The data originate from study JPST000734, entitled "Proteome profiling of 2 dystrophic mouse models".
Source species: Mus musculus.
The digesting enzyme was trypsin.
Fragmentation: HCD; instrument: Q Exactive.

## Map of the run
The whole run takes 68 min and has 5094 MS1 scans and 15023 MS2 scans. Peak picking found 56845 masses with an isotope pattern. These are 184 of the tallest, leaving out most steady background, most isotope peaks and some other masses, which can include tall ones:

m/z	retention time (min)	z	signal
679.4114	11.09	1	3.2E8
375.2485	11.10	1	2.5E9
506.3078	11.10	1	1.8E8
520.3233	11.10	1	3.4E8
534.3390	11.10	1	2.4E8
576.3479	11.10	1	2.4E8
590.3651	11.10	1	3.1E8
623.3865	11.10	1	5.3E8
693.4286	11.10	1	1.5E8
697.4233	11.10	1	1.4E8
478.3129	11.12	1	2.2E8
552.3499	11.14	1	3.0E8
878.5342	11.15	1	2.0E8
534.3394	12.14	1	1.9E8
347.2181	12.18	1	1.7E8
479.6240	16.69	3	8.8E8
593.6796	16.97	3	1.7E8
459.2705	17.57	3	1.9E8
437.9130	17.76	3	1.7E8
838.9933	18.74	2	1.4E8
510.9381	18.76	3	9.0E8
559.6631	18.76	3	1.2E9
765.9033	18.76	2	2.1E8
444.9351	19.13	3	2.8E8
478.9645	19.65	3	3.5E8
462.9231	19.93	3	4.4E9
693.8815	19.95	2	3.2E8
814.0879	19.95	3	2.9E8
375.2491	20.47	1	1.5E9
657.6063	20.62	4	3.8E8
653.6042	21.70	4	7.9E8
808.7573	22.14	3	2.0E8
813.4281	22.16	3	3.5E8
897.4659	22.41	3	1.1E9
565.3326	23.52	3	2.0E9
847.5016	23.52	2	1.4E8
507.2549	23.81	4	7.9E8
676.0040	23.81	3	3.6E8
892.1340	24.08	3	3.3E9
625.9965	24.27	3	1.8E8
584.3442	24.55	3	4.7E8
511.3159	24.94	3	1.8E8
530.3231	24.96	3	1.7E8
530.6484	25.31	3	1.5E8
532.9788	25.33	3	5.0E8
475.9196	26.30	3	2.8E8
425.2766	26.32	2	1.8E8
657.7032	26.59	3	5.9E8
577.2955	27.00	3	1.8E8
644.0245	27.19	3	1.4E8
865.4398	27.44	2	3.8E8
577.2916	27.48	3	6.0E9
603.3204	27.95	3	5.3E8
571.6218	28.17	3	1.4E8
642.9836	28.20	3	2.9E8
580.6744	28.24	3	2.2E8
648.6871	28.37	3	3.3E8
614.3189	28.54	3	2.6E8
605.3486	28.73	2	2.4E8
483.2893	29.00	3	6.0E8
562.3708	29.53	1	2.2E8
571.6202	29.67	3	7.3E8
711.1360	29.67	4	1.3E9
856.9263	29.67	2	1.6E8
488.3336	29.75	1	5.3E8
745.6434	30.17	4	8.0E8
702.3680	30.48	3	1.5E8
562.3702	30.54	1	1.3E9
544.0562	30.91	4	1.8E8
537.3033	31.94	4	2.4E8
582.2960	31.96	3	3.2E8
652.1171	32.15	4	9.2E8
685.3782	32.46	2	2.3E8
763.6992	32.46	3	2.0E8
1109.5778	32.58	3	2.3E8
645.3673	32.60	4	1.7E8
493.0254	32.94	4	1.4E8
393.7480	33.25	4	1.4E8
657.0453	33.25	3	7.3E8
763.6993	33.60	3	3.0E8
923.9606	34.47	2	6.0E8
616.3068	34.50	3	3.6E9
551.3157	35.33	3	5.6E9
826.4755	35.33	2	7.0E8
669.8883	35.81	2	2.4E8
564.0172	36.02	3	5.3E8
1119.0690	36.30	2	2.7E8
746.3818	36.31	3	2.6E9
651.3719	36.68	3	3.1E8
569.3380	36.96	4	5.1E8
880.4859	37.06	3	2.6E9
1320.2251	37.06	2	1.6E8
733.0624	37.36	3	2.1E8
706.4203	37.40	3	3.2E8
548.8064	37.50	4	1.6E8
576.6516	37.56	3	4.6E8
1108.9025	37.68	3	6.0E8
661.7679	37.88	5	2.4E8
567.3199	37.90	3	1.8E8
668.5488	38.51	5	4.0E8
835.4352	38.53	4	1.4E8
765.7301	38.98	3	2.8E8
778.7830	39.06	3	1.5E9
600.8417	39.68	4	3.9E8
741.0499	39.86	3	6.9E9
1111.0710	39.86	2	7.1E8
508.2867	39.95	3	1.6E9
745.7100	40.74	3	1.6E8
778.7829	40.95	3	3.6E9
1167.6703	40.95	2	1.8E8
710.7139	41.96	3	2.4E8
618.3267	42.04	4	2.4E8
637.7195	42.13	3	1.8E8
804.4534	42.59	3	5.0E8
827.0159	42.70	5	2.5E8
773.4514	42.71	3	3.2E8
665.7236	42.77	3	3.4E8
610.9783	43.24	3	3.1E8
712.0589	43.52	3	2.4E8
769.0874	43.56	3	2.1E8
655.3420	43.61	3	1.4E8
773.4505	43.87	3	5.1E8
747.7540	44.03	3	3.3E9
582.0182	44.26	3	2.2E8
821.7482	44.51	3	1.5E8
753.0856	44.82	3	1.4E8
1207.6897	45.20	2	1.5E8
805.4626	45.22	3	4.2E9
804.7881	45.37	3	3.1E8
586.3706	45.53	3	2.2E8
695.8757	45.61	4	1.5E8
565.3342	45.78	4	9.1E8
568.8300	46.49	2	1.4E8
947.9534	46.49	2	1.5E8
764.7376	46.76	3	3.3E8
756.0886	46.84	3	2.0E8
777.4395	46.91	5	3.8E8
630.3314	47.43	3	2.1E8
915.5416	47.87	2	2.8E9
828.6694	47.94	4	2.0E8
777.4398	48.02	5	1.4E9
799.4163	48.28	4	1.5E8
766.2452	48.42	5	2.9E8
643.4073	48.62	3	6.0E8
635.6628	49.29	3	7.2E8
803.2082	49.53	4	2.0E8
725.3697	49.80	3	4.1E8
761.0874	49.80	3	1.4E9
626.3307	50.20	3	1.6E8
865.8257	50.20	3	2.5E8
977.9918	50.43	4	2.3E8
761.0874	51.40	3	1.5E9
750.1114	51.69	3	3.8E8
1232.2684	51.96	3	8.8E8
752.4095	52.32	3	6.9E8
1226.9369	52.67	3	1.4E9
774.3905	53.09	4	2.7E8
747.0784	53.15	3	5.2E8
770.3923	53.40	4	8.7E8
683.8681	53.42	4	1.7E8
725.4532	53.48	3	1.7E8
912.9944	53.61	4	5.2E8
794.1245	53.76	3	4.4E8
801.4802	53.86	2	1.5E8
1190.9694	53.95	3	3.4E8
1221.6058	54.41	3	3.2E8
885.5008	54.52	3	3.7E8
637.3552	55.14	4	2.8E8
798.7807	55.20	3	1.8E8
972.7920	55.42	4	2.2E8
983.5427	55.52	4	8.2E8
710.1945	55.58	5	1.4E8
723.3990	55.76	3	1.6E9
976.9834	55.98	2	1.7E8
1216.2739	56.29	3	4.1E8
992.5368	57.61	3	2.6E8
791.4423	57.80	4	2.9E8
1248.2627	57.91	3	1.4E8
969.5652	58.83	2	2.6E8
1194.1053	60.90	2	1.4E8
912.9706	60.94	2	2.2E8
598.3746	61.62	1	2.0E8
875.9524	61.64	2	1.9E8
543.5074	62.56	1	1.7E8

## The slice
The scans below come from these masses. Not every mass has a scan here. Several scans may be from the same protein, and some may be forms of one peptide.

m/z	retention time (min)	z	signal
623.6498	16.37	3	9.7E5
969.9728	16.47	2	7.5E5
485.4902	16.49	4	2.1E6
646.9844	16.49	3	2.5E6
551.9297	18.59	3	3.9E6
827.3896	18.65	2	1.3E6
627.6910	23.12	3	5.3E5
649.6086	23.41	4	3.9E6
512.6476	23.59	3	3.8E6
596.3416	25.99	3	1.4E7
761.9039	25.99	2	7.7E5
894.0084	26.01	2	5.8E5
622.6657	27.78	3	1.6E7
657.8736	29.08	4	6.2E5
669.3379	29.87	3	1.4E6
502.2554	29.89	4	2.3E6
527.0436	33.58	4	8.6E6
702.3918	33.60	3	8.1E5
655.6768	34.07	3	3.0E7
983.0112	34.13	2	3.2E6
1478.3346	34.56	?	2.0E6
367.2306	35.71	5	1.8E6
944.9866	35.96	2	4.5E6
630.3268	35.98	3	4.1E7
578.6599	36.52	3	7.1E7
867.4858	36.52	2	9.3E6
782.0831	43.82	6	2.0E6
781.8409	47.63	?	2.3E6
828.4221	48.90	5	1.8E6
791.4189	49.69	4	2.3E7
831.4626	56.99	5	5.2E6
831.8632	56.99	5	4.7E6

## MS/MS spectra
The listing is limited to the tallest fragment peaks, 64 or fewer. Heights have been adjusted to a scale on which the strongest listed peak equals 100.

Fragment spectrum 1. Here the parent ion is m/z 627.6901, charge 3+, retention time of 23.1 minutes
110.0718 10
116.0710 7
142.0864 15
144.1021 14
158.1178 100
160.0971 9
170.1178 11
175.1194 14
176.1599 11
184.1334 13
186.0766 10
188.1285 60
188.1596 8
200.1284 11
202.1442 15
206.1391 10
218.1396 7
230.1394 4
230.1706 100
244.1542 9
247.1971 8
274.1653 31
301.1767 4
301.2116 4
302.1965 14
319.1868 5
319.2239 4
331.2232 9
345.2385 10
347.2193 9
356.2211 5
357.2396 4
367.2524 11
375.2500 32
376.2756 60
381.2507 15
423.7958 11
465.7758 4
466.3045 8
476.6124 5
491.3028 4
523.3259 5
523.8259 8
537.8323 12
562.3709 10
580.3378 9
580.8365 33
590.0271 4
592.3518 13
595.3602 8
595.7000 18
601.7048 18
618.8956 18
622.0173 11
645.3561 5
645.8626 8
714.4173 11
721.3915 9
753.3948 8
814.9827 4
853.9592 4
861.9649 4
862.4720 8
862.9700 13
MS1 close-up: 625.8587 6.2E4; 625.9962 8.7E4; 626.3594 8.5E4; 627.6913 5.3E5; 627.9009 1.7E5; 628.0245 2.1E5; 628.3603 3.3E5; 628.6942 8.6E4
Leading candidate: [TMT6plex]-K[TMT6plex]SSLGNDETDK[TMT6plex] (near certain, 99%)
Ion assignments:
whole tag: 230.1706
y1: 376.2756
b3 2+: 381.2507
b5 2+: 466.3045
y2: 491.3028
b6 2+: 523.3259
b7 2+: 580.8365
y3: 592.3518
prec-NH3 3+: 622.0173
b8 2+: 645.3561
y4: 721.3915
b10 2+: 753.3948

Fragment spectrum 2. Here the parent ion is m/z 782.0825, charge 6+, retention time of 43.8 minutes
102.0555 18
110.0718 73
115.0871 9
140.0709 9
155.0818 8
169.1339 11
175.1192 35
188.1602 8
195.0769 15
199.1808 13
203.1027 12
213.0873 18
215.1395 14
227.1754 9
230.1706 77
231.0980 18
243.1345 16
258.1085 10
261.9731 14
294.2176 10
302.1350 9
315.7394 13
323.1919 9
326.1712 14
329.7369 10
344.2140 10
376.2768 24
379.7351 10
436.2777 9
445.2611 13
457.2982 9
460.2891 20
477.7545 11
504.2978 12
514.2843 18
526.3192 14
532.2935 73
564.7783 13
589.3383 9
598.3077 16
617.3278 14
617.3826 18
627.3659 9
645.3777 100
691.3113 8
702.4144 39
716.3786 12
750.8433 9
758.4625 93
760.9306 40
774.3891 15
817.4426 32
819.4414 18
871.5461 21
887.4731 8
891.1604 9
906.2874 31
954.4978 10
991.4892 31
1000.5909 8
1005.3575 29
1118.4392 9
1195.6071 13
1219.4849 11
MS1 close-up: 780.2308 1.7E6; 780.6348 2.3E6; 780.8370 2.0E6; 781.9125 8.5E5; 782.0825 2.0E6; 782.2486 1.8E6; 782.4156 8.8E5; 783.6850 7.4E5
Leading candidate: [TMT6plex]-TNSILLETEAADLGNEDHNK[TMT6plex]K[TMT6plex]PGTPGTPGSHDLETALR via the M+1 peak (toss-up, 45%) or [TMT6plex]-TNSILLETEAADLGNEDHN[Deamidated]K[TMT6plex]K[TMT6plex]PGTPGTPGSHDLETALR (long shot, 25%) or [TMT6plex]-TNSILLETEAADLGN[Deamidated]EDHNK[TMT6plex]K[TMT6plex]PGTPGTPGSHDLETALR (long shot, 20%)
Deamidation and a 13C precursor both add about 1 Da.
Ion assignments (best match):
imm E: 102.0555
imm H: 110.0718
int(PG): 155.0818
y1: 175.1192
int(IL-CO): 199.1808
int(ET-CO): 203.1027
int(ET-H2O): 213.0873
int(LE-CO): 215.1395
int(IL): 227.1754
whole tag: 230.1706
int(ET): 231.0980
int(LE): 243.1345
int(AAD): 258.1085
int(TEA): 302.1350
b2: 445.2611
y4: 460.2891
y8 2+: 477.7545
a3: 504.2978
b3-H2O: 514.2843
b3: 532.2935
y11 2+: 598.3077
a4: 617.3826
b4-H2O: 627.3659
b4: 645.3777
y6: 702.4144
b5: 758.4625
y7: 817.4426
b6: 871.5461
y21 3+: 891.1604
y8: 954.4978
b7: 1000.5909
y11: 1195.6071

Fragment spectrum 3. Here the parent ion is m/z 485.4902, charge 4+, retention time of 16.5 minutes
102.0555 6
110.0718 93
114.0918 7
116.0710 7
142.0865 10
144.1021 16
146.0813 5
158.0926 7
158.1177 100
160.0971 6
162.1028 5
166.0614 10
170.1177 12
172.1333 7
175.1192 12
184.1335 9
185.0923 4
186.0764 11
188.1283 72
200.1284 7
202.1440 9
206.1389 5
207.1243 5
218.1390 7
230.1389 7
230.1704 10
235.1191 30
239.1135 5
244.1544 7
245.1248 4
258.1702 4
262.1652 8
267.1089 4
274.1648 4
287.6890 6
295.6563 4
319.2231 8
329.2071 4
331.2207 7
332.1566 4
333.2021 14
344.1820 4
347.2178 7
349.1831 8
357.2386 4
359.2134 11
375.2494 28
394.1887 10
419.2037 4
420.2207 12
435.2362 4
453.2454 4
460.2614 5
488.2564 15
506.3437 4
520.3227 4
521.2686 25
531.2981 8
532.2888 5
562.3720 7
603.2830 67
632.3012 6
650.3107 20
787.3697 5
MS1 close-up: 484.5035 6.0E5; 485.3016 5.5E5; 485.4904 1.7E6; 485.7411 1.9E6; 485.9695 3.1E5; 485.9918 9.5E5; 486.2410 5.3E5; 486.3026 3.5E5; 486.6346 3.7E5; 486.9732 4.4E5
Leading candidate: [TMT6plex]-EEDPHTTLHETASSR (near certain, 99%)
Ion assignments:
imm E: 102.0555
imm H: 110.0718
y1-NH3: 158.0926
y1: 175.1192
whole tag: 230.1704
y2-NH3: 245.1248
a1: 331.2207
y3-NH3: 332.1566
y3: 349.1831
b1: 359.2134
y7 2+: 394.1887
b5 2+: 419.2037
y4: 420.2207
int(HTTL): 453.2454
a2: 460.2614
b2: 488.2564
y5: 521.2686
b3: 603.2830
y6-H2O: 632.3012
y6: 650.3107
y7: 787.3697

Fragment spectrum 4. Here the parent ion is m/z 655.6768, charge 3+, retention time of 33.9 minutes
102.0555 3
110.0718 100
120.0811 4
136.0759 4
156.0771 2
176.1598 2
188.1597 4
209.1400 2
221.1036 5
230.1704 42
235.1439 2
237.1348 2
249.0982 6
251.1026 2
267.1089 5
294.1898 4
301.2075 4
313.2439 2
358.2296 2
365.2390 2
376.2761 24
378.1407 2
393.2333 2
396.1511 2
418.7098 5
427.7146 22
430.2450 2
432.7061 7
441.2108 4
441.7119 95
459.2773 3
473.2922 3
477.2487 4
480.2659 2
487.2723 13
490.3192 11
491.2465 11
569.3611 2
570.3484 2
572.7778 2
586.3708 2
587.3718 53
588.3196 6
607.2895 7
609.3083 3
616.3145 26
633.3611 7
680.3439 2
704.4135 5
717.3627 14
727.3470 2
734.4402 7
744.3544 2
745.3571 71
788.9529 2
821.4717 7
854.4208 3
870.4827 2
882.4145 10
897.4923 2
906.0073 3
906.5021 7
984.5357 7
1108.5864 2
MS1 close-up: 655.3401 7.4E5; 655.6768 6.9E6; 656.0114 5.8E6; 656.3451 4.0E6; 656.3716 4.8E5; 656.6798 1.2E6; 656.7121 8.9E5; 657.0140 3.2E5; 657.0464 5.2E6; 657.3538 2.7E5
Leading candidate: [TMT6plex]-AGEEEHVYSFPNK[TMT6plex] (near certain, 99%)
Ion assignments:
imm E: 102.0555
imm H: 110.0718
imm F: 120.0811
imm Y: 136.0759
int(HV-CO): 209.1400
whole tag: 230.1704
int(HV): 237.1348
int(EH-H2O): 249.0982
int(YS): 251.1026
int(EH): 267.1089
y3 2+: 294.1898
b1: 301.2075
b2: 358.2296
y1: 376.2761
int(EEH-H2O): 378.1407
int(EEH): 396.1511
b6-H2O 2+: 432.7061
b6 2+: 441.7119
a3: 459.2773
y2-NH3: 473.2922
b3: 487.2723
y2: 490.3192
b7 2+: 491.2465
y3-H2O: 569.3611
y3-NH3: 570.3484
b8 2+: 572.7778
y3: 587.3718
a4: 588.3196
b9-H2O 2+: 607.2895
b4: 616.3145
a5: 717.3627
b5-H2O: 727.3470
y4: 734.4402
b5: 745.3571
y5: 821.4717
a6: 854.4208
b6: 882.4145
y6: 984.5357

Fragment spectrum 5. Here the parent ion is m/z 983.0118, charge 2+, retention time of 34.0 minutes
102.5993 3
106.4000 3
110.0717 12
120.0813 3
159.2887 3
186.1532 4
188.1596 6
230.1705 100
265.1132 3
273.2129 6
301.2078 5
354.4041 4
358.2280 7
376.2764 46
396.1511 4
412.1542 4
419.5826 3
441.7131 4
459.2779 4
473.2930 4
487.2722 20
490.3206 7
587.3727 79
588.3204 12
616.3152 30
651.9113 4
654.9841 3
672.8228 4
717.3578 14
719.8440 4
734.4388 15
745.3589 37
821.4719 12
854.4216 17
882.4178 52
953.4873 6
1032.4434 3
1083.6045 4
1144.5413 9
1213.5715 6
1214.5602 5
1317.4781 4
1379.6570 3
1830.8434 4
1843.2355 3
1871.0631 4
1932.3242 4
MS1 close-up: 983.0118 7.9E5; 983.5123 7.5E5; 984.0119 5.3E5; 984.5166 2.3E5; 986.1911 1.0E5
The same neutral mass as scan 4, in a different charge state and at about the same time. Recurring here: that scan's b5, b6, b6 2+, y1, y2, y3, y4 and y5.
Leading candidate: [TMT6plex]-AGEEEHVYSFPNK[TMT6plex] (near certain, 99%)
Ion assignments:
imm H: 110.0717
imm F: 120.0813
whole tag: 230.1705
a1: 273.2129
b1: 301.2078
b2: 358.2280
y1: 376.2764
int(EEH): 396.1511
b6 2+: 441.7131
a3: 459.2779
y2-NH3: 473.2930
b3: 487.2722
y2: 490.3206
y3: 587.3727
a4: 588.3204
b4: 616.3152
a5: 717.3578
y4: 734.4388
b5: 745.3589
y5: 821.4719
a6: 854.4216
b6: 882.4178
y7: 1083.6045
b8: 1144.5413
b9-H2O: 1213.5715

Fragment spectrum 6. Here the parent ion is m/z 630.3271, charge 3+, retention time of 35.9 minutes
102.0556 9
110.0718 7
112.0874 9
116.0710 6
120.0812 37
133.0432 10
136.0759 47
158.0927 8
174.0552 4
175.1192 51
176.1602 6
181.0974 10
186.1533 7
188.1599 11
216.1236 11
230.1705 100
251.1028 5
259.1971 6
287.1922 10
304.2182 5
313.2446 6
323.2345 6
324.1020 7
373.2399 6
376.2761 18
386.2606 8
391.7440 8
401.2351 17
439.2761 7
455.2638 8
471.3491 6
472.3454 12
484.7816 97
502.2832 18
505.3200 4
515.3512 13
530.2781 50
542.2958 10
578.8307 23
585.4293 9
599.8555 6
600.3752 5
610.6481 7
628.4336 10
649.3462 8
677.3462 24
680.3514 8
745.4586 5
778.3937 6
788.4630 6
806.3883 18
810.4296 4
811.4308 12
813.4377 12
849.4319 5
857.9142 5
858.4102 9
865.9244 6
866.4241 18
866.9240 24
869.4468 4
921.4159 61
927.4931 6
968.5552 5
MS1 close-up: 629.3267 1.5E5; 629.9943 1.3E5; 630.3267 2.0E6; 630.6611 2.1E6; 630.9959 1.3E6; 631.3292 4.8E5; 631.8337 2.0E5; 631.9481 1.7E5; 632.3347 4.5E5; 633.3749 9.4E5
Leading candidate: [TMT6plex]-GNEFEDYC[Carbamidomethyl]LK[TMT6plex]R (near certain, 99%)
Ion assignments:
imm E: 102.0556
imm R-NH3: 112.0874
imm F: 120.0812
imm C(cam): 133.0432
imm Y: 136.0759
y1-NH3: 158.0927
y1: 175.1192
whole tag: 230.1705
a1: 259.1971
b1: 287.1922
y3 2+: 323.2345
int(YC[Carbamidomethyl]): 324.1020
a2: 373.2399
b2: 401.2351
int(LK[TMT6plex]): 471.3491
y5 2+: 484.7816
a3: 502.2832
y2-NH3: 515.3512
b3: 530.2781
y6 2+: 542.2958
y3-NH3: 628.4336
b4: 677.3462
y8 2+: 680.3514
a5: 778.3937
y4-NH3: 788.4630
b5: 806.3883
b6: 921.4159
y5: 968.5552

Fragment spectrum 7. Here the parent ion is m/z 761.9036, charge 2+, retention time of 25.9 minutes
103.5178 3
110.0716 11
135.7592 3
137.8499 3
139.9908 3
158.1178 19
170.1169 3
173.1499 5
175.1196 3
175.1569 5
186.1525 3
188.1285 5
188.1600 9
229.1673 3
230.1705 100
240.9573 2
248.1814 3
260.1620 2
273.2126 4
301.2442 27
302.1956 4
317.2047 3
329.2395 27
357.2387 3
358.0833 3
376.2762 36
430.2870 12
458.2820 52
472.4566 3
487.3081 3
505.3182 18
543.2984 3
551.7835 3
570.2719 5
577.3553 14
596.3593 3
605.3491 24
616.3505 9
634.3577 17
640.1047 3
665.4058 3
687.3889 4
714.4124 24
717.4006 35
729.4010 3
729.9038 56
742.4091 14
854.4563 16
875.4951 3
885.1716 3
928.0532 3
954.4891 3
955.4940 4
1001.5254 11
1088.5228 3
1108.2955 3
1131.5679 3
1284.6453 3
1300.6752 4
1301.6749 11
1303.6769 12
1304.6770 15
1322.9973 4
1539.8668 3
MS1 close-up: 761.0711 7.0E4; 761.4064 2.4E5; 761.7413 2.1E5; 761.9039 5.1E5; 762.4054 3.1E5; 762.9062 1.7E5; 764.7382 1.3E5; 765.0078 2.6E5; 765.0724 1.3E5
Leading candidate: [TMT6plex]-VEFHM[Oxidation]EEK[TMT6plex] (near certain, 99%)
Ion assignments:
imm H: 110.0716
whole tag: 230.1705
a1: 301.2442
b1: 329.2395
y1: 376.2762
a2: 430.2870
b2: 458.2820
y2-H2O: 487.3081
y2: 505.3182
a3: 577.3553
b3: 605.3491
y3-H2O: 616.3505
y3: 634.3577
a4: 714.4124
y4-CH4SO: 717.4006
prec-CH4SO 2+: 729.9038
b4: 742.4091
y5-CH4SO: 854.4563
b6-CH4SO: 954.4891
b6-CH4SO isotope: 955.4940
y6-CH4SO: 1001.5254

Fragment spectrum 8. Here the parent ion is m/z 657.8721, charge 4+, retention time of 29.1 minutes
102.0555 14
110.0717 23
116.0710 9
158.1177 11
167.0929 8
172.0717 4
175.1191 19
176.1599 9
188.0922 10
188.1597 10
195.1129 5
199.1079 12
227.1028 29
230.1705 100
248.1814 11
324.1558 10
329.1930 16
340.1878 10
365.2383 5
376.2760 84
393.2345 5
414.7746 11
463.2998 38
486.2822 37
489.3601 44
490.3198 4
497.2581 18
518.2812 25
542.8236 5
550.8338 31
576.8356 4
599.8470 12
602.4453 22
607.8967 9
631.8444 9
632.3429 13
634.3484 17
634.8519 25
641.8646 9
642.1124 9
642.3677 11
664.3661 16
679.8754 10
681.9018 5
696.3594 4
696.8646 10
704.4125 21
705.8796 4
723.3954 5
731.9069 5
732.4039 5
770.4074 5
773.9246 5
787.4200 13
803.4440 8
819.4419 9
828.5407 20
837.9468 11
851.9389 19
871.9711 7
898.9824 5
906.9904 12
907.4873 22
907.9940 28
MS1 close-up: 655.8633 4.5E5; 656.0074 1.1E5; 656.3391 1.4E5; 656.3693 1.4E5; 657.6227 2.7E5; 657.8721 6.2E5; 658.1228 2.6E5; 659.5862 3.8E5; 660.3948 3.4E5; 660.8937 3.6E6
Leading candidate: [TMT6plex]-RK[TMT6plex]NQDEESQEPPELLK[TMT6plex] via the M+1 peak (near certain, 99%)
Ion assignments:
imm E: 102.0555
whole tag: 230.1705
int(EPP): 324.1558
int(PEL): 340.1878
y1: 376.2760
y5 2+: 414.7746
y6 2+: 463.2998
y2: 489.3601
b5 2+: 550.8338
y3: 602.4453
b7 2+: 679.8754
b8 2+: 723.3954
b9 2+: 787.4200
y5: 828.5407
b10 2+: 851.9389

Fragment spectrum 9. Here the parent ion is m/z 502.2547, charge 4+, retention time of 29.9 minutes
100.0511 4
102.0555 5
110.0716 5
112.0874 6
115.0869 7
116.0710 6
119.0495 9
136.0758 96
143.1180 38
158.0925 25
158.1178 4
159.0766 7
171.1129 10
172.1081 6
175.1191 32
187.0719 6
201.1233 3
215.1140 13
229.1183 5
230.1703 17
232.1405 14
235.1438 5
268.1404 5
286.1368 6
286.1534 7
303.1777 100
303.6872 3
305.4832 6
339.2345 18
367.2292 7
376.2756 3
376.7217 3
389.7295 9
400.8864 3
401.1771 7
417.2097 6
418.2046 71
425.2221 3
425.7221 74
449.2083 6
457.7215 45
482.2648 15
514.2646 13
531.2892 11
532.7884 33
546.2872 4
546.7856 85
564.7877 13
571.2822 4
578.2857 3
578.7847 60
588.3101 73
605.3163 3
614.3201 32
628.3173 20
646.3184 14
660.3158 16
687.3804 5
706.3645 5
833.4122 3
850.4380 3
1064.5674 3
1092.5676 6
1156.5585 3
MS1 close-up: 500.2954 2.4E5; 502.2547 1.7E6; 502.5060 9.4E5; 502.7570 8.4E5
Leading candidate: [TMT6plex]-HM[Oxidation]REDLEYVGLDAGR (near certain, 99%)
Ion assignments:
imm E: 102.0555
imm H: 110.0716
imm R-NH3: 112.0874
imm Y: 136.0758
int(GL-CO): 143.1180
y1-NH3: 158.0925
int(DA-CO): 159.0766
int(GL): 171.1129
y1: 175.1191
int(DA): 187.0719
int(DL-CO): 201.1233
y2-NH3: 215.1140
int(DL): 229.1183
whole tag: 230.1703
y2: 232.1405
y3-NH3: 286.1534
y3: 303.1777
b5 3+: 305.4832
a1: 339.2345
b1: 367.2292
y4-NH3: 401.1771
y8-NH3 2+: 417.2097
y4: 418.2046
y8 2+: 425.7221
b5-NH3 2+: 449.2083
b5 2+: 457.7215
b2: 514.2646
y5: 531.2892
y10 2+: 546.7856
y6-NH3: 571.2822
b7 2+: 578.7847
y6: 588.3101
b8 2+: 660.3158
y7: 687.3804
y8-NH3: 833.4122
y8: 850.4380
y10: 1092.5676
b7: 1156.5585

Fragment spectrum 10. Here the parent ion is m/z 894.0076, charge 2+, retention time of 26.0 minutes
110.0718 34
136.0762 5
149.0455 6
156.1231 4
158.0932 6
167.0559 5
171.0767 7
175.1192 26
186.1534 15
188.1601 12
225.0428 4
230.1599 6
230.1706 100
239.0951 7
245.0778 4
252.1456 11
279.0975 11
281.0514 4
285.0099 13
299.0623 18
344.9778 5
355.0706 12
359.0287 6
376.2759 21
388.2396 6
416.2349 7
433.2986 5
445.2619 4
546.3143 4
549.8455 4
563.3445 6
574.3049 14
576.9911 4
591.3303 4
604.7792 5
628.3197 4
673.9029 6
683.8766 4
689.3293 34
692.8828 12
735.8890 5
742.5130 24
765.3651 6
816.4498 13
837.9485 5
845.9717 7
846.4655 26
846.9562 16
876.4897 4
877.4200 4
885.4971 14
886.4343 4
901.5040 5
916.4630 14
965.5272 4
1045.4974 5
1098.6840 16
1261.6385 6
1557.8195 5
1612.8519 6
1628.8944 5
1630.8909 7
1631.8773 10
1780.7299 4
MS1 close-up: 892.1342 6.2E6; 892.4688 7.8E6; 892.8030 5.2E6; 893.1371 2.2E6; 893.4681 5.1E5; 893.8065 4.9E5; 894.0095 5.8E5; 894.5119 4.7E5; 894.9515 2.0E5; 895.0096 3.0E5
Leading candidate: [TMT6plex]-SQEDLNEPIK[TMT6plex]R (near certain, 98%)
Ion assignments:
y1-NH3: 158.0932
y1: 175.1192
whole tag: 230.1706
b2: 445.2619
a3: 546.3143
y7 2+: 549.8455
b3: 574.3049
b4: 689.3293
y4: 742.5130
prec-NH3 2+: 885.4971
b6: 916.4630
b7: 1045.4974
y7: 1098.6840

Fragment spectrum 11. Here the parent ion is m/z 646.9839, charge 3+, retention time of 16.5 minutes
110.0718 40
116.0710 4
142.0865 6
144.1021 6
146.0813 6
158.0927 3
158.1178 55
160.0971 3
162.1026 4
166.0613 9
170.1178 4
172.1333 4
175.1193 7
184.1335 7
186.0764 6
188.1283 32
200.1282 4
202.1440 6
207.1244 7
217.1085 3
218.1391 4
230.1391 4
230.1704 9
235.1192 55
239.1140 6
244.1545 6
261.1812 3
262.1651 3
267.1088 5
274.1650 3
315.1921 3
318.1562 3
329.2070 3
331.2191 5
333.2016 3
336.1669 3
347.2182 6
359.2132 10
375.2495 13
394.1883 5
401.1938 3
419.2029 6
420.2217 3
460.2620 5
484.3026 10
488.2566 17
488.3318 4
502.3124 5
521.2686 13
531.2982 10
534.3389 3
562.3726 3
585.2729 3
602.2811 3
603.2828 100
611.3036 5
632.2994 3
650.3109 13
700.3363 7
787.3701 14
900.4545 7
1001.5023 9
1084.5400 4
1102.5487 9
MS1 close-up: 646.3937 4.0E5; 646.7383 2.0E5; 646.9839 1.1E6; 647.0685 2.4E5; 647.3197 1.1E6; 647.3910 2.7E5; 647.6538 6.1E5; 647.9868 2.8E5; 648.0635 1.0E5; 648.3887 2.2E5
The same neutral mass as scan 3, in a different charge state and at about the same time. Recurring here: that scan's b3, b5 2+, y1, y4, y5, y6, y7 and y7 2+.
Leading candidate: [TMT6plex]-EEDPHTTLHETASSR (near certain, 99%)
Ion assignments:
imm H: 110.0718
y1-NH3: 158.0927
y1: 175.1193
int(PH-CO): 207.1244
whole tag: 230.1704
int(PH): 235.1192
int(HT): 239.1140
int(HE): 267.1088
int(PHT-H2O): 318.1562
a1: 331.2191
int(PHT): 336.1669
b1: 359.2132
y7 2+: 394.1883
b5 2+: 419.2029
y4: 420.2217
a2: 460.2620
b2: 488.2566
y5: 521.2686
b3-H2O: 585.2729
b3: 603.2828
y11-H2O 2+: 611.3036
y6-H2O: 632.2994
y6: 650.3109
b4: 700.3363
y7: 787.3701
y8: 900.4545
y9: 1001.5023
y10-H2O: 1084.5400
y10: 1102.5487

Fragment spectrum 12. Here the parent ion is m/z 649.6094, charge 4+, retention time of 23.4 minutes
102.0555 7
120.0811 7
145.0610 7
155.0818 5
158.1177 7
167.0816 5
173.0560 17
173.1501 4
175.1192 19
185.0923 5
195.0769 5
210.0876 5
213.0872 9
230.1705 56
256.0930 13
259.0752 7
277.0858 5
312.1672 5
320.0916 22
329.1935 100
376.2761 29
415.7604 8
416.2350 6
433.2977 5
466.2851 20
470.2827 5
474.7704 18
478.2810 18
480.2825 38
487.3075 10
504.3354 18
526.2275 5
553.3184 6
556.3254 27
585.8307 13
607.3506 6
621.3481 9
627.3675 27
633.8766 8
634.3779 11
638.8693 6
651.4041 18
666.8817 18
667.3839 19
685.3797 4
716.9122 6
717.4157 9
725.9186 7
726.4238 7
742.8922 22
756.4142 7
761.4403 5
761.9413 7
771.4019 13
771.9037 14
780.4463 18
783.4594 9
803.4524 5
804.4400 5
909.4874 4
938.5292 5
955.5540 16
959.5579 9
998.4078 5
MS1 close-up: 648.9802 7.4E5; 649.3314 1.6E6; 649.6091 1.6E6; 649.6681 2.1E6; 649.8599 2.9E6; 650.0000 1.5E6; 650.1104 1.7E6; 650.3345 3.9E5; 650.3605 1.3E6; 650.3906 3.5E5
Leading candidate: [TMT6plex]-GEK[TMT6plex]GEPGGAGADGVPGK[TMT6plex]DGPR (near certain, 99%)
Ion assignments:
imm E: 102.0555
y1: 175.1192
whole tag: 230.1705
y3-NH3: 312.1672
y3: 329.1935
b4 2+: 415.7604
b2: 416.2350
y7 2+: 478.2810
b5 2+: 480.2825
y9 2+: 556.3254
b8 2+: 585.8307
b9 2+: 621.3481
int(PGK[TMT6plex]D): 627.3675
b11 2+: 685.3797
b12 2+: 742.8922
b18 3+: 756.4142
b13 2+: 771.4019
b13 2+ isotope: 771.9037
y7-NH3: 938.5292
y7: 955.5540
b5: 959.5579

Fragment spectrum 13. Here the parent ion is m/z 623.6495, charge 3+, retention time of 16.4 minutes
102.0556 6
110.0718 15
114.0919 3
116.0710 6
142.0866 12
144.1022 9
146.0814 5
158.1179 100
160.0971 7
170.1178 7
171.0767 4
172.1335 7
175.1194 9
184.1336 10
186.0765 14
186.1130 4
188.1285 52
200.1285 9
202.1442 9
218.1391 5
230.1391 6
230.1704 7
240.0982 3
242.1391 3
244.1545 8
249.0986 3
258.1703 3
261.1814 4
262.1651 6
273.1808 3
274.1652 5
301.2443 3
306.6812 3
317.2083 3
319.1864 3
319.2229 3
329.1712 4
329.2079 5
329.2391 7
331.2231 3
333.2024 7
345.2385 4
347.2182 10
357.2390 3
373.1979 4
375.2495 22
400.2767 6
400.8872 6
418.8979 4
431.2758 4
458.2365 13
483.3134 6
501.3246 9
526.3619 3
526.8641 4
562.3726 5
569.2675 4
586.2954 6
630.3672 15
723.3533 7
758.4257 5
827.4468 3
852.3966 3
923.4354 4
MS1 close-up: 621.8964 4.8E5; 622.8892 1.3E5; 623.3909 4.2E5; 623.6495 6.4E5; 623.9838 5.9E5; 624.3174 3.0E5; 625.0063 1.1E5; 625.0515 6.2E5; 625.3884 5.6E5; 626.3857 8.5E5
Leading candidate: [TMT6plex]-VATEQSTAEHQGPER (near certain, 99%)
Ion assignments:
imm E: 102.0556
imm H: 110.0718
y1: 175.1194
whole tag: 230.1704
a1: 301.2443
b1: 329.2391
b2: 400.2767
y4: 458.2365
b3-H2O: 483.3134
b3: 501.3246
y5-NH3: 569.2675
y5: 586.2954
b4: 630.3672
y6: 723.3533
b5: 758.4257
b6-H2O: 827.4468
y7: 852.3966
y8: 923.4354

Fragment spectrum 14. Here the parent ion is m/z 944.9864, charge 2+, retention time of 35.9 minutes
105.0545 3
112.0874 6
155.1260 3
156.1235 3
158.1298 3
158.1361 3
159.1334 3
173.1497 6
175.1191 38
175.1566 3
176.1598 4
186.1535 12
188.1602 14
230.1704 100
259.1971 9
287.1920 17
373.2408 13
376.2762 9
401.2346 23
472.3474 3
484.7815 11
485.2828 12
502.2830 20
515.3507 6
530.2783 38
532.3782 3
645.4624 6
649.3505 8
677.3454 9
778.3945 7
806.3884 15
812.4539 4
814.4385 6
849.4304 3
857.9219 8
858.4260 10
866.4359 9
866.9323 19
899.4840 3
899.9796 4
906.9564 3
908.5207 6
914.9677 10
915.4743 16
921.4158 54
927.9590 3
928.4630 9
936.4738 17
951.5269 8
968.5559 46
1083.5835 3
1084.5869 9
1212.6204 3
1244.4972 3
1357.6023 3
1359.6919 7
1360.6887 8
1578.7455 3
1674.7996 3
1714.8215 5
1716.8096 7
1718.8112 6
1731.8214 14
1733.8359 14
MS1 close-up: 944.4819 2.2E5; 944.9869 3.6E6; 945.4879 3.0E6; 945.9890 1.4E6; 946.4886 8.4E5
The same neutral mass as scan 6, in a different charge state and at about the same time. The peaks in common include that scan's b2, b3, b4, b5, b6, y1, y5 and y5 2+.
Leading candidate: [TMT6plex]-GNEFEDYC[Carbamidomethyl]LK[TMT6plex]R (near certain, 99%)
Ion assignments:
imm R-NH3: 112.0874
y1: 175.1191
whole tag: 230.1704
a1: 259.1971
b1: 287.1920
a2: 373.2408
b2: 401.2346
y5 2+: 484.7815
y5 2+ isotope: 485.2828
a3: 502.2830
y2-NH3: 515.3507
b3: 530.2783
y2: 532.3782
y3: 645.4624
a4: 649.3505
b4: 677.3454
a5: 778.3945
b5: 806.3884
b10 2+: 857.9219
b10 2+ isotope: 858.4260
b6: 921.4158
prec-NH3 2+: 936.4738
y5-NH3: 951.5269
y5: 968.5559
y6: 1083.5835
y7: 1212.6204
b9: 1357.6023
y8: 1359.6919
y8 isotope: 1360.6887

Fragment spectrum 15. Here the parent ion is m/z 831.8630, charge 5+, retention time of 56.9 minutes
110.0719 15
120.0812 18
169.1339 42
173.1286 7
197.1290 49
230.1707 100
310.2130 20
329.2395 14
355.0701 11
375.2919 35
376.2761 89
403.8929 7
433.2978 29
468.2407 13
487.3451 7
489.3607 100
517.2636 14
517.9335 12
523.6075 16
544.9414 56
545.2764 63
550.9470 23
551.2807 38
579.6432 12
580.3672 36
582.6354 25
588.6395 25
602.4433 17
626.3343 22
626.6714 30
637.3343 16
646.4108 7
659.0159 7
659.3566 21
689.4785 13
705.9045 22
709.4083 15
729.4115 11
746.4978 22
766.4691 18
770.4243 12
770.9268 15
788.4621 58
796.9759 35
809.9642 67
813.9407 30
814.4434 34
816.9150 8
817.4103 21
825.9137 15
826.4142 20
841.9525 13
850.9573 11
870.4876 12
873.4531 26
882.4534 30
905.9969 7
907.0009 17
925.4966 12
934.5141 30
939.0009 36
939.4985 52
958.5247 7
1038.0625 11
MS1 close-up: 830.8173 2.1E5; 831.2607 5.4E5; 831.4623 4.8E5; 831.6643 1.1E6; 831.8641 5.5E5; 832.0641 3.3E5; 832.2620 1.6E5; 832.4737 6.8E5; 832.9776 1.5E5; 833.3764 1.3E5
Leading candidate: [TMT6plex]-AM[Oxidation]ESHK[TMT6plex]DEFTIIPVLVGALSESK[TMT6plex]EQEFGK[TMT6plex] via the M+3 peak (very likely, 95%)
Ion assignments:
imm H: 110.0719
imm F: 120.0812
whole tag: 230.1707
int(IPV): 310.2130
y1: 376.2761
y2: 433.2978
b8 3+: 468.2407
b9 3+: 517.2636
b10 3+: 550.9470
b10 3+ isotope: 551.2807
y3: 580.3672
b11 3+: 588.6395
b12 3+: 626.3343
b12 3+ isotope: 626.6714
b7 2+: 637.3343
y8 2+: 705.9045
y4: 709.4083
y9 2+: 770.4243
y9 2+ isotope: 770.9268
y10 2+: 813.9407
y10 2+ isotope: 814.4434
b10-H2O 2+: 816.9150
b10-H2O 2+ isotope: 817.4103
b10 2+: 825.9137
b10 2+ isotope: 826.4142
y11 2+: 870.4876
b11-H2O 2+: 873.4531
b11 2+: 882.4534
y12 2+: 905.9969
y13 2+: 934.5141
b12 2+: 939.0009
b12 2+ isotope: 939.4985

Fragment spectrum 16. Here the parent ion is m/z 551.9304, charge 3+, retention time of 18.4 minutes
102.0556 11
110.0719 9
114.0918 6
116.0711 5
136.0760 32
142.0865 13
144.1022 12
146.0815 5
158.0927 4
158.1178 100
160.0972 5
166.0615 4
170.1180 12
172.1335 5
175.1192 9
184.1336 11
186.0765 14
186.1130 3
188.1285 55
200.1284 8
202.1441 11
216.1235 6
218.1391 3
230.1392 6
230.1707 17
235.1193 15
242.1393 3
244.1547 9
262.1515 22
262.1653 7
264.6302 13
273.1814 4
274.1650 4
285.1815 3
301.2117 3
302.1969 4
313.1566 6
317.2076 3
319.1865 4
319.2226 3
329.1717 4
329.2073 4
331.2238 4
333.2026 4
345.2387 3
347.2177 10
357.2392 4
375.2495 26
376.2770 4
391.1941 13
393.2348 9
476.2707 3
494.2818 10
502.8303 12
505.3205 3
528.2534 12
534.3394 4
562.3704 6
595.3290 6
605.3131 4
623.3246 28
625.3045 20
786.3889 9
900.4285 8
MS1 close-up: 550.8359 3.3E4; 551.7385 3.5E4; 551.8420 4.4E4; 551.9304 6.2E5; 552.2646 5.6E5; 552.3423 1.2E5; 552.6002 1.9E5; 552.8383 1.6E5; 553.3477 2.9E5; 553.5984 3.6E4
Leading candidate: [TMT6plex]-YTEYNEPHESR (near certain, 99%)
Ion assignments:
imm E: 102.0556
imm H: 110.0719
imm Y: 136.0760
y1-NH3: 158.0927
y1: 175.1192
whole tag: 230.1707
y2: 262.1515
y4 2+: 264.6302
y5 2+: 313.1566
y3: 391.1941
b1: 393.2348
b2-H2O: 476.2707
b2: 494.2818
y4: 528.2534
a3: 595.3290
b3-H2O: 605.3131
b3: 623.3246
y5: 625.3045
b4: 786.3889
b5: 900.4285

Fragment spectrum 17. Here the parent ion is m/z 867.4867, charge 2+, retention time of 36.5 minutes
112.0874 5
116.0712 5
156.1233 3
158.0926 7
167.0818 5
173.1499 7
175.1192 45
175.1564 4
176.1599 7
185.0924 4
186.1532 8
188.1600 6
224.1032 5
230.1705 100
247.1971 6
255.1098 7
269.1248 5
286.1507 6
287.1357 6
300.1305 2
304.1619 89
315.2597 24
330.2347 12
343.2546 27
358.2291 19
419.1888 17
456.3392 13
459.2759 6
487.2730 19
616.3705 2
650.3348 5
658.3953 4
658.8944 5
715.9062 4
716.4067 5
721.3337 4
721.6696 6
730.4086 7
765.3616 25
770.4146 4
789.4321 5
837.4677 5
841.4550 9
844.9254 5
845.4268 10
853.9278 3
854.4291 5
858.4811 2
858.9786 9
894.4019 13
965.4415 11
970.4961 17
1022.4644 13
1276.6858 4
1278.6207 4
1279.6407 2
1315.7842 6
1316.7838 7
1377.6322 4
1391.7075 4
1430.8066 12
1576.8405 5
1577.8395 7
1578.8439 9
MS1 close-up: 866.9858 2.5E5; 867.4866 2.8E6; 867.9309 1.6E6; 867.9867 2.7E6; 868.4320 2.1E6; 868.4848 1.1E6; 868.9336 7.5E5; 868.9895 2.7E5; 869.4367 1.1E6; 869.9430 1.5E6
Leading candidate: [TMT6plex]-IIC[Carbamidomethyl]NLK[TMT6plex]DDER (near certain, 99%)
Ion assignments:
imm R-NH3: 112.0874
y1-NH3: 158.0926
y1: 175.1192
whole tag: 230.1705
y2-H2O: 286.1507
y2-NH3: 287.1357
y2: 304.1619
a1: 315.2597
b1: 343.2546
y3: 419.1888
b2: 456.3392
b3: 616.3705
b7 2+: 658.3953
b7 2+ isotope: 658.8944
b8 2+: 715.9062
b8 2+ isotope: 716.4067
b4: 730.4086
prec-H2O 2+: 858.4811
prec-NH3 2+: 858.9786
y8: 1278.6207
b7: 1315.7842
b7 isotope: 1316.7838
y9: 1391.7075
b8: 1430.8066

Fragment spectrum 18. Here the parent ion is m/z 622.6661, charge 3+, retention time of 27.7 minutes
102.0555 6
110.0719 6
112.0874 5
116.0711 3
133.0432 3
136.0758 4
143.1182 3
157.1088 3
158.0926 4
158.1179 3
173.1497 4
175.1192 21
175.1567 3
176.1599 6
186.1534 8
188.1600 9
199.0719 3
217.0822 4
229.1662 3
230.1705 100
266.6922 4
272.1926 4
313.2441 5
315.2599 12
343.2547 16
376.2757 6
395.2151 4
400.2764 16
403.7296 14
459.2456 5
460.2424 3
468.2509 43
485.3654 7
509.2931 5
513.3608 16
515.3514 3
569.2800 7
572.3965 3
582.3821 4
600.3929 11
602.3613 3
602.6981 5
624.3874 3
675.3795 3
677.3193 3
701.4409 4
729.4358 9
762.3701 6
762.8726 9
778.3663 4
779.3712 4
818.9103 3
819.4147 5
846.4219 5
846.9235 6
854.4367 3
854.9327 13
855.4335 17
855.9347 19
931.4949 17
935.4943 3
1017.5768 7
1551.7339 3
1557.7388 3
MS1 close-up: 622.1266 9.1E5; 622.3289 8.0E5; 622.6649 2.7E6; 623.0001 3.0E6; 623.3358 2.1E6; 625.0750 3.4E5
Leading candidate: [TMT6plex]-LGLSESDENC[Carbamidomethyl]K[TMT6plex]R (near certain, 99%)
Ion assignments:
imm E: 102.0555
imm R-NH3: 112.0874
imm C(cam): 133.0432
y1-H2O: 157.1088
y1-NH3: 158.0926
y1: 175.1192
int(SE-H2O): 199.0719
int(SE): 217.0822
whole tag: 230.1705
y2 2+: 266.6922
a1: 315.2599
b1: 343.2547
y4-NH3 2+: 395.2151
b2: 400.2764
y4 2+: 403.7296
y5-H2O 2+: 459.2456
y5 2+: 468.2509
a3: 485.3654
b3: 513.3608
y2-NH3: 515.3514
y7 2+: 569.2800
a4: 572.3965
b4-H2O: 582.3821
b4: 600.3929
y3-NH3: 675.3795
y9 2+: 677.3193
a5: 701.4409
b5: 729.4358
y11 2+: 762.3701
y11 2+ isotope: 762.8726
b7: 931.4949
y5: 935.4943

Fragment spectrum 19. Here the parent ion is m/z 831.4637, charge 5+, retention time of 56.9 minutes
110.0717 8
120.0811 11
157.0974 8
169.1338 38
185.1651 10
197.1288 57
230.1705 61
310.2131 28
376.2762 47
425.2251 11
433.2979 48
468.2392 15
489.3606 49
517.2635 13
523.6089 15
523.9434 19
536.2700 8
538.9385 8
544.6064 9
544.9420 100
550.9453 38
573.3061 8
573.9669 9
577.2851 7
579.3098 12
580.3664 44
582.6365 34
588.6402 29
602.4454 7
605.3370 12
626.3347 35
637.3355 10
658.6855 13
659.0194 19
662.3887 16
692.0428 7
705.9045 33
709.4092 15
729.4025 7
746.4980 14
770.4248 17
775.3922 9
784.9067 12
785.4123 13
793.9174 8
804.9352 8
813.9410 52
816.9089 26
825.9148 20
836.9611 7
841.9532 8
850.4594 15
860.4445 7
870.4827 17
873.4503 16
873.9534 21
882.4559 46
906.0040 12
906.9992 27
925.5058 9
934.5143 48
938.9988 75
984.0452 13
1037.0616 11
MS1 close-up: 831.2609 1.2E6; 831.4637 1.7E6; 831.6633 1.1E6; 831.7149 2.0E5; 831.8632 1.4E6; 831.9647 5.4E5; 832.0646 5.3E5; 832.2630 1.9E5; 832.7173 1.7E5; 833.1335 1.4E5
Leading candidate: [TMT6plex]-AM[Oxidation]ESHK[TMT6plex]DEFTIIPVLVGALSESK[TMT6plex]EQEFGK[TMT6plex] via the M+1 peak (near certain, 98%)
Ion assignments:
imm H: 110.0717
imm F: 120.0811
int(VG): 157.0974
int(PV-CO): 169.1338
int(PV): 197.1288
whole tag: 230.1705
int(IPV): 310.2131
y1: 376.2762
b7 3+: 425.2251
y2: 433.2979
b8 3+: 468.2392
b9 3+: 517.2635
b10 3+: 550.9453
b3: 577.2851
y3: 580.3664
b11 3+: 588.6402
b12 3+: 626.3347
b7 2+: 637.3355
b13 3+: 658.6855
b13 3+ isotope: 659.0194
y7 2+: 662.3887
y8 2+: 705.9045
y4: 709.4092
b15 3+: 729.4025
y9 2+: 770.4248
b9 2+: 775.3922
y10-H2O 2+: 804.9352
y10 2+: 813.9410
b10-H2O 2+: 816.9089
b10 2+: 825.9148
y11 2+: 870.4827
b11-H2O 2+: 873.4503
b11-H2O 2+ isotope: 873.9534
b11 2+: 882.4559
y12 2+: 906.0040
y13-H2O 2+: 925.5058
y13 2+: 934.5143
b12 2+: 938.9988
y14 2+: 984.0452
b14 2+: 1037.0616

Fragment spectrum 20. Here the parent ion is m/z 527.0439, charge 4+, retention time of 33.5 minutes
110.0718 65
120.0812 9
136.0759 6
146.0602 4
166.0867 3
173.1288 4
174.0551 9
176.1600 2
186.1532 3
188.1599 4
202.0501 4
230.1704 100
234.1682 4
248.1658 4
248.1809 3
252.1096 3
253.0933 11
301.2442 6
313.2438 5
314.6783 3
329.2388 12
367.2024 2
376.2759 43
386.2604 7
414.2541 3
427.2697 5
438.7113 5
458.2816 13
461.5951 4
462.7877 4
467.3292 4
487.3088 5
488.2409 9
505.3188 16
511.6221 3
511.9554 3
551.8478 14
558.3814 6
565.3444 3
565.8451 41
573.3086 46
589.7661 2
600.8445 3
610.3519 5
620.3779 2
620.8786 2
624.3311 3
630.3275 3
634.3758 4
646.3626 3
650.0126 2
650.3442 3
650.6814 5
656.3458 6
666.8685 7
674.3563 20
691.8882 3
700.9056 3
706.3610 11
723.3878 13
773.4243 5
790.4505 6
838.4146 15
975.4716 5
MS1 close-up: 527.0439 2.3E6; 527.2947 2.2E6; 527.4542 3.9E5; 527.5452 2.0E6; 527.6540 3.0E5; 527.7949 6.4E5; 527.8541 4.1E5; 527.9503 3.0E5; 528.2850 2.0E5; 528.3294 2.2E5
Leading candidate: [TMT6plex]-VEDTVK[TMT6plex]HDW[Dioxidation]EK[TMT6plex] (very likely, 90%)
Ion assignments:
imm H: 110.0718
whole tag: 230.1704
int(HD): 253.0933
a1: 301.2442
b1: 329.2388
y1: 376.2759
b2: 458.2816
b8 3+: 461.5951
y2-H2O: 487.3088
y5 2+: 488.2409
y2: 505.3188
y8 3+: 511.6221
y8 3+ isotope: 511.9554
int(TVK[TMT6plex]): 558.3814
b6 2+: 565.8451
b3: 573.3086
int(K[TMT6plex]HD): 610.3519
b7 2+: 634.3758
a4: 646.3626
b4-H2O: 656.3458
y6 2+: 666.8685
b4: 674.3563
b8 2+: 691.8882
y3-NH3: 706.3610
y3: 723.3878
b5: 773.4243
y4: 838.4146
y5: 975.4716

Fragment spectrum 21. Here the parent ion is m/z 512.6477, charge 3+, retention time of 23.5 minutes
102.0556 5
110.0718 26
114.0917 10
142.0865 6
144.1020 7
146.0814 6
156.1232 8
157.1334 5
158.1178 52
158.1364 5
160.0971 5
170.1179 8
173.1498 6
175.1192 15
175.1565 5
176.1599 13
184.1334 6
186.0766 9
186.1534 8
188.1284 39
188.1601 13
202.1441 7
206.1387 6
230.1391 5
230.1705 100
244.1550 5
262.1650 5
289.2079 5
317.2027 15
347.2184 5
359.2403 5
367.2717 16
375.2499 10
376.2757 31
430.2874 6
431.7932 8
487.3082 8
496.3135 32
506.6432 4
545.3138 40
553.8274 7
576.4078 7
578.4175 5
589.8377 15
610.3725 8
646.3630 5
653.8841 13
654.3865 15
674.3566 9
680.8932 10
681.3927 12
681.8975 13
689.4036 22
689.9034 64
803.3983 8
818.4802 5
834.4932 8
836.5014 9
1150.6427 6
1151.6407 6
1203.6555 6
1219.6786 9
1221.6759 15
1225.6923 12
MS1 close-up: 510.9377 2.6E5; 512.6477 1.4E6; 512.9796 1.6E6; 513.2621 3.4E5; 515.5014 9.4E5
Leading candidate: [TMT6plex]-SLDEEK[TMT6plex]K[TMT6plex] (near certain, 99%)
Ion assignments:
imm E: 102.0556
whole tag: 230.1705
a1: 289.2079
b1: 317.2027
y2 2+: 367.2717
y1: 376.2757
b2: 430.2874
y3 2+: 431.7932
y4-H2O 2+: 487.3082
y4 2+: 496.3135
prec-H2O 3+: 506.6432
b3: 545.3138
y5 2+: 553.8274
y6 2+: 610.3725
a4: 646.3630
b4: 674.3566
b5: 803.3983

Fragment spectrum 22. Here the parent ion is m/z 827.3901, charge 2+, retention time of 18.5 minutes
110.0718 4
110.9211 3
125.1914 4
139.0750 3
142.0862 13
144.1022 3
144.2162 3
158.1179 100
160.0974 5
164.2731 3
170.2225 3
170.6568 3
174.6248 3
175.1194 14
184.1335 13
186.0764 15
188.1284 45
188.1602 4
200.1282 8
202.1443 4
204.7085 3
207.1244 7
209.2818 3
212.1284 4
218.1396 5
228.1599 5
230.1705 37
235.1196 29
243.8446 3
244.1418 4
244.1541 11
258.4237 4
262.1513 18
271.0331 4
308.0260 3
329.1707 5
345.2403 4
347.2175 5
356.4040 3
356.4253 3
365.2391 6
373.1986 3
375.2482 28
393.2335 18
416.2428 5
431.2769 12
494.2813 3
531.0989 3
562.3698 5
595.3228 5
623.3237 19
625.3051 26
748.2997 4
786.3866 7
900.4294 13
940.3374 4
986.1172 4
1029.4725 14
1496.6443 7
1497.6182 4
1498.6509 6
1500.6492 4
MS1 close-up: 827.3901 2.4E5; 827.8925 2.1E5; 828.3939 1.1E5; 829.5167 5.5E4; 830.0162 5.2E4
Same neutral mass as scan 16, in a different charge state and at about the same time. Shared peaks include that scan's b1, b2, b3, b4, b5, y1, y2 and y5.
Leading candidate: [TMT6plex]-YTEYNEPHESR (near certain, 99%)
Ion assignments:
imm H: 110.0718
y1: 175.1194
whole tag: 230.1705
y2-H2O: 244.1418
y2: 262.1513
a1: 365.2391
b1: 393.2335
b2: 494.2813
a3: 595.3228
b3: 623.3237
y5: 625.3051
b4: 786.3866
b5: 900.4294
b6: 1029.4725

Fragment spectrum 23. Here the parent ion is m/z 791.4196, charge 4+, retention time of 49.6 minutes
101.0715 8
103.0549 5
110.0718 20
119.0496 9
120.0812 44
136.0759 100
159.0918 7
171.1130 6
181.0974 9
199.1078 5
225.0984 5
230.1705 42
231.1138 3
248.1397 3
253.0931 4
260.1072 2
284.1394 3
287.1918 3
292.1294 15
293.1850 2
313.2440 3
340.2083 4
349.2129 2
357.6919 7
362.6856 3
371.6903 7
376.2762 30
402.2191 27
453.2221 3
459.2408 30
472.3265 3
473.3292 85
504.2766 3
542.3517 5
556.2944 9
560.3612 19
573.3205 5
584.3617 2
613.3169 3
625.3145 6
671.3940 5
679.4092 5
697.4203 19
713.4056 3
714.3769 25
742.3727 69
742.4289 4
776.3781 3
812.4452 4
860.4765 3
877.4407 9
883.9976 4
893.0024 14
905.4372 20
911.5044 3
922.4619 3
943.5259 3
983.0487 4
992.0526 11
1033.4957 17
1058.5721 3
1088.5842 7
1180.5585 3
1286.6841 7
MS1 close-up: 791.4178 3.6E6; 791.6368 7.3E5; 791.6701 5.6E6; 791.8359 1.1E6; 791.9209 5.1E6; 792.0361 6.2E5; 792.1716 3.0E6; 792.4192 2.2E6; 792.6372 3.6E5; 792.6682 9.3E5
Leading candidate: [TMT6plex]-GDGPWYQFPTPEK[TMT6plex]EFIDHSPK[TMT6plex] (near certain, 99%)
Ion assignments:
imm Q: 101.0715
imm H: 110.0718
imm F: 120.0812
imm Y: 136.0759
imm W: 159.0918
int(PT-CO): 171.1130
int(PT-H2O): 181.0974
int(PT): 199.1078
int(HS): 225.0984
whole tag: 230.1705
int(DH): 253.0931
int(PW): 284.1394
b1: 287.1918
int(YQ): 292.1294
y4-H2O 2+: 340.2083
y4 2+: 349.2129
y1: 376.2762
b2: 402.2191
b3: 459.2408
y2: 473.3292
y3-H2O: 542.3517
b4: 556.2944
y3: 560.3612
int(PEK[TMT6plex]): 584.3617
y4-H2O: 679.4092
y4: 697.4203
int(PEK[TMT6plex]E): 713.4056
a5: 714.3769
b5: 742.3727
y5: 812.4452
int(PEK[TMT6plex]EF): 860.4765
a6: 877.4407
y11-H2O 2+: 883.9976
y11 2+: 893.0024
b6: 905.4372
int(PTPEK[TMT6plex]E): 911.5044
y12 2+: 943.5259
y13-H2O 2+: 983.0487
y13 2+: 992.0526
b7: 1033.4957
b8: 1180.5585

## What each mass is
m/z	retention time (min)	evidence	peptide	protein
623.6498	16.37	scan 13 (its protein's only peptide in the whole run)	[TMT6plex]-VATEQSTAEHQGPER	RIKEN cDNA 2900026A02 gene (A0A1B0GR85) (rests on one peptide)
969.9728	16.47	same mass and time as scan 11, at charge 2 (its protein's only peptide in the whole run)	[TMT6plex]-EEDPHTTLHETASSR	Plpp1 (rests on one peptide)
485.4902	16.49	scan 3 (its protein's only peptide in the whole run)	[TMT6plex]-EEDPHTTLHETASSR	Plpp1 (rests on one peptide)
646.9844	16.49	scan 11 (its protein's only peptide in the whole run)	[TMT6plex]-EEDPHTTLHETASSR	Plpp1 (rests on one peptide)
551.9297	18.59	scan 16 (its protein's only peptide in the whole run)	[TMT6plex]-YTEYNEPHESR	Mef2a (or a close relative) (rests on one peptide)
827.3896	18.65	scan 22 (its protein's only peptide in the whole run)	[TMT6plex]-YTEYNEPHESR	Mef2a (or a close relative) (rests on one peptide)
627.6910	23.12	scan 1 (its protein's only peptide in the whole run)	[TMT6plex]-K[TMT6plex]SSLGNDETDK[TMT6plex]	Cobl (rests on one peptide)
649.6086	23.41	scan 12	[TMT6plex]-GEK[TMT6plex]GEPGGAGADGVPGK[TMT6plex]DGPR	Col3a1
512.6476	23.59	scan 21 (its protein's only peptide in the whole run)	[TMT6plex]-SLDEEK[TMT6plex]K[TMT6plex]	Dst (or a close relative) (rests on one peptide)
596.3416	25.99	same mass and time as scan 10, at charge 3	[TMT6plex]-SQEDLNEPIK[TMT6plex]R	Clasp1
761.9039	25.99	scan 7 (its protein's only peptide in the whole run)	[TMT6plex]-VEFHM[Oxidation]EEK[TMT6plex]	C2cd2 (rests on one peptide)
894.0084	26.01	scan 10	[TMT6plex]-SQEDLNEPIK[TMT6plex]R	Clasp1
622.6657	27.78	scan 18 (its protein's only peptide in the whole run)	[TMT6plex]-LGLSESDENC[Carbamidomethyl]K[TMT6plex]R	Usp24 (rests on one peptide)
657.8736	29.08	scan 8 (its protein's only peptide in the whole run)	[TMT6plex]-RK[TMT6plex]NQDEESQEPPELLK[TMT6plex] via the M+1 peak	Abcf1 (rests on one peptide)
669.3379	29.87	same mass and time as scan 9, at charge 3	[TMT6plex]-HM[Oxidation]REDLEYVGLDAGR	Clasp1
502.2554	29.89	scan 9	[TMT6plex]-HM[Oxidation]REDLEYVGLDAGR	Clasp1
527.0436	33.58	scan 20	[TMT6plex]-VEDTVK[TMT6plex]HDW[Dioxidation]EK[TMT6plex]	Txnrd1
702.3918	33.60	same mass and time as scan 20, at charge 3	[TMT6plex]-VEDTVK[TMT6plex]HDW[Dioxidation]EK[TMT6plex]	Txnrd1
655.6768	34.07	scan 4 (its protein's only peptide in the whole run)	[TMT6plex]-AGEEEHVYSFPNK[TMT6plex]	Pxn (rests on one peptide)
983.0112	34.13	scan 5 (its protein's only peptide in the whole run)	[TMT6plex]-AGEEEHVYSFPNK[TMT6plex]	Pxn (rests on one peptide)
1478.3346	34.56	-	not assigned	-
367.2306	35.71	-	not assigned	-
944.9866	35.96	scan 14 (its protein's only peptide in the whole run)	[TMT6plex]-GNEFEDYC[Carbamidomethyl]LK[TMT6plex]R	Ddx6 (rests on one peptide)
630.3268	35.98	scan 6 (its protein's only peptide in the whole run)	[TMT6plex]-GNEFEDYC[Carbamidomethyl]LK[TMT6plex]R	Ddx6 (rests on one peptide)
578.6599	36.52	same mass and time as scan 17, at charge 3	[TMT6plex]-IIC[Carbamidomethyl]NLK[TMT6plex]DDER	Txnrd1
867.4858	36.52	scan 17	[TMT6plex]-IIC[Carbamidomethyl]NLK[TMT6plex]DDER	Txnrd1
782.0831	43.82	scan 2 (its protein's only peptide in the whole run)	[TMT6plex]-TNSILLETEAADLGNEDHNK[TMT6plex]K[TMT6plex]PGTPGTPGSHDLETALR via the M+1 peak (uncertain)	Trak1 (rests on one peptide)
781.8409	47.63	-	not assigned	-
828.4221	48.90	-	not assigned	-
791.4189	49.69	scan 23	[TMT6plex]-GDGPWYQFPTPEK[TMT6plex]EFIDHSPK[TMT6plex]	Ndufb5
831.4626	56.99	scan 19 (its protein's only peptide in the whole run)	[TMT6plex]-AM[Oxidation]ESHK[TMT6plex]DEFTIIPVLVGALSESK[TMT6plex]EQEFGK[TMT6plex] via the M+1 peak	Memo1 (rests on one peptide)
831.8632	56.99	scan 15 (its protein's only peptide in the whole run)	[TMT6plex]-AM[Oxidation]ESHK[TMT6plex]DEFTIIPVLVGALSESK[TMT6plex]EQEFGK[TMT6plex] via the M+3 peak	Memo1 (rests on one peptide)

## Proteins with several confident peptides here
- Scans 9 and 10: 2 peptides of CLIP-associating protein 1 (Clasp1, A0A087WNW8). These scans cover residues 641-655 and 1133-1143 of its 1475 residues.
- Scans 17 and 20: 2 peptides of Thioredoxin reductase 1, cytoplasmic (Txnrd1, Q9JMH6). These scans cover residues 204-214 and 539-548 of its 613 residues.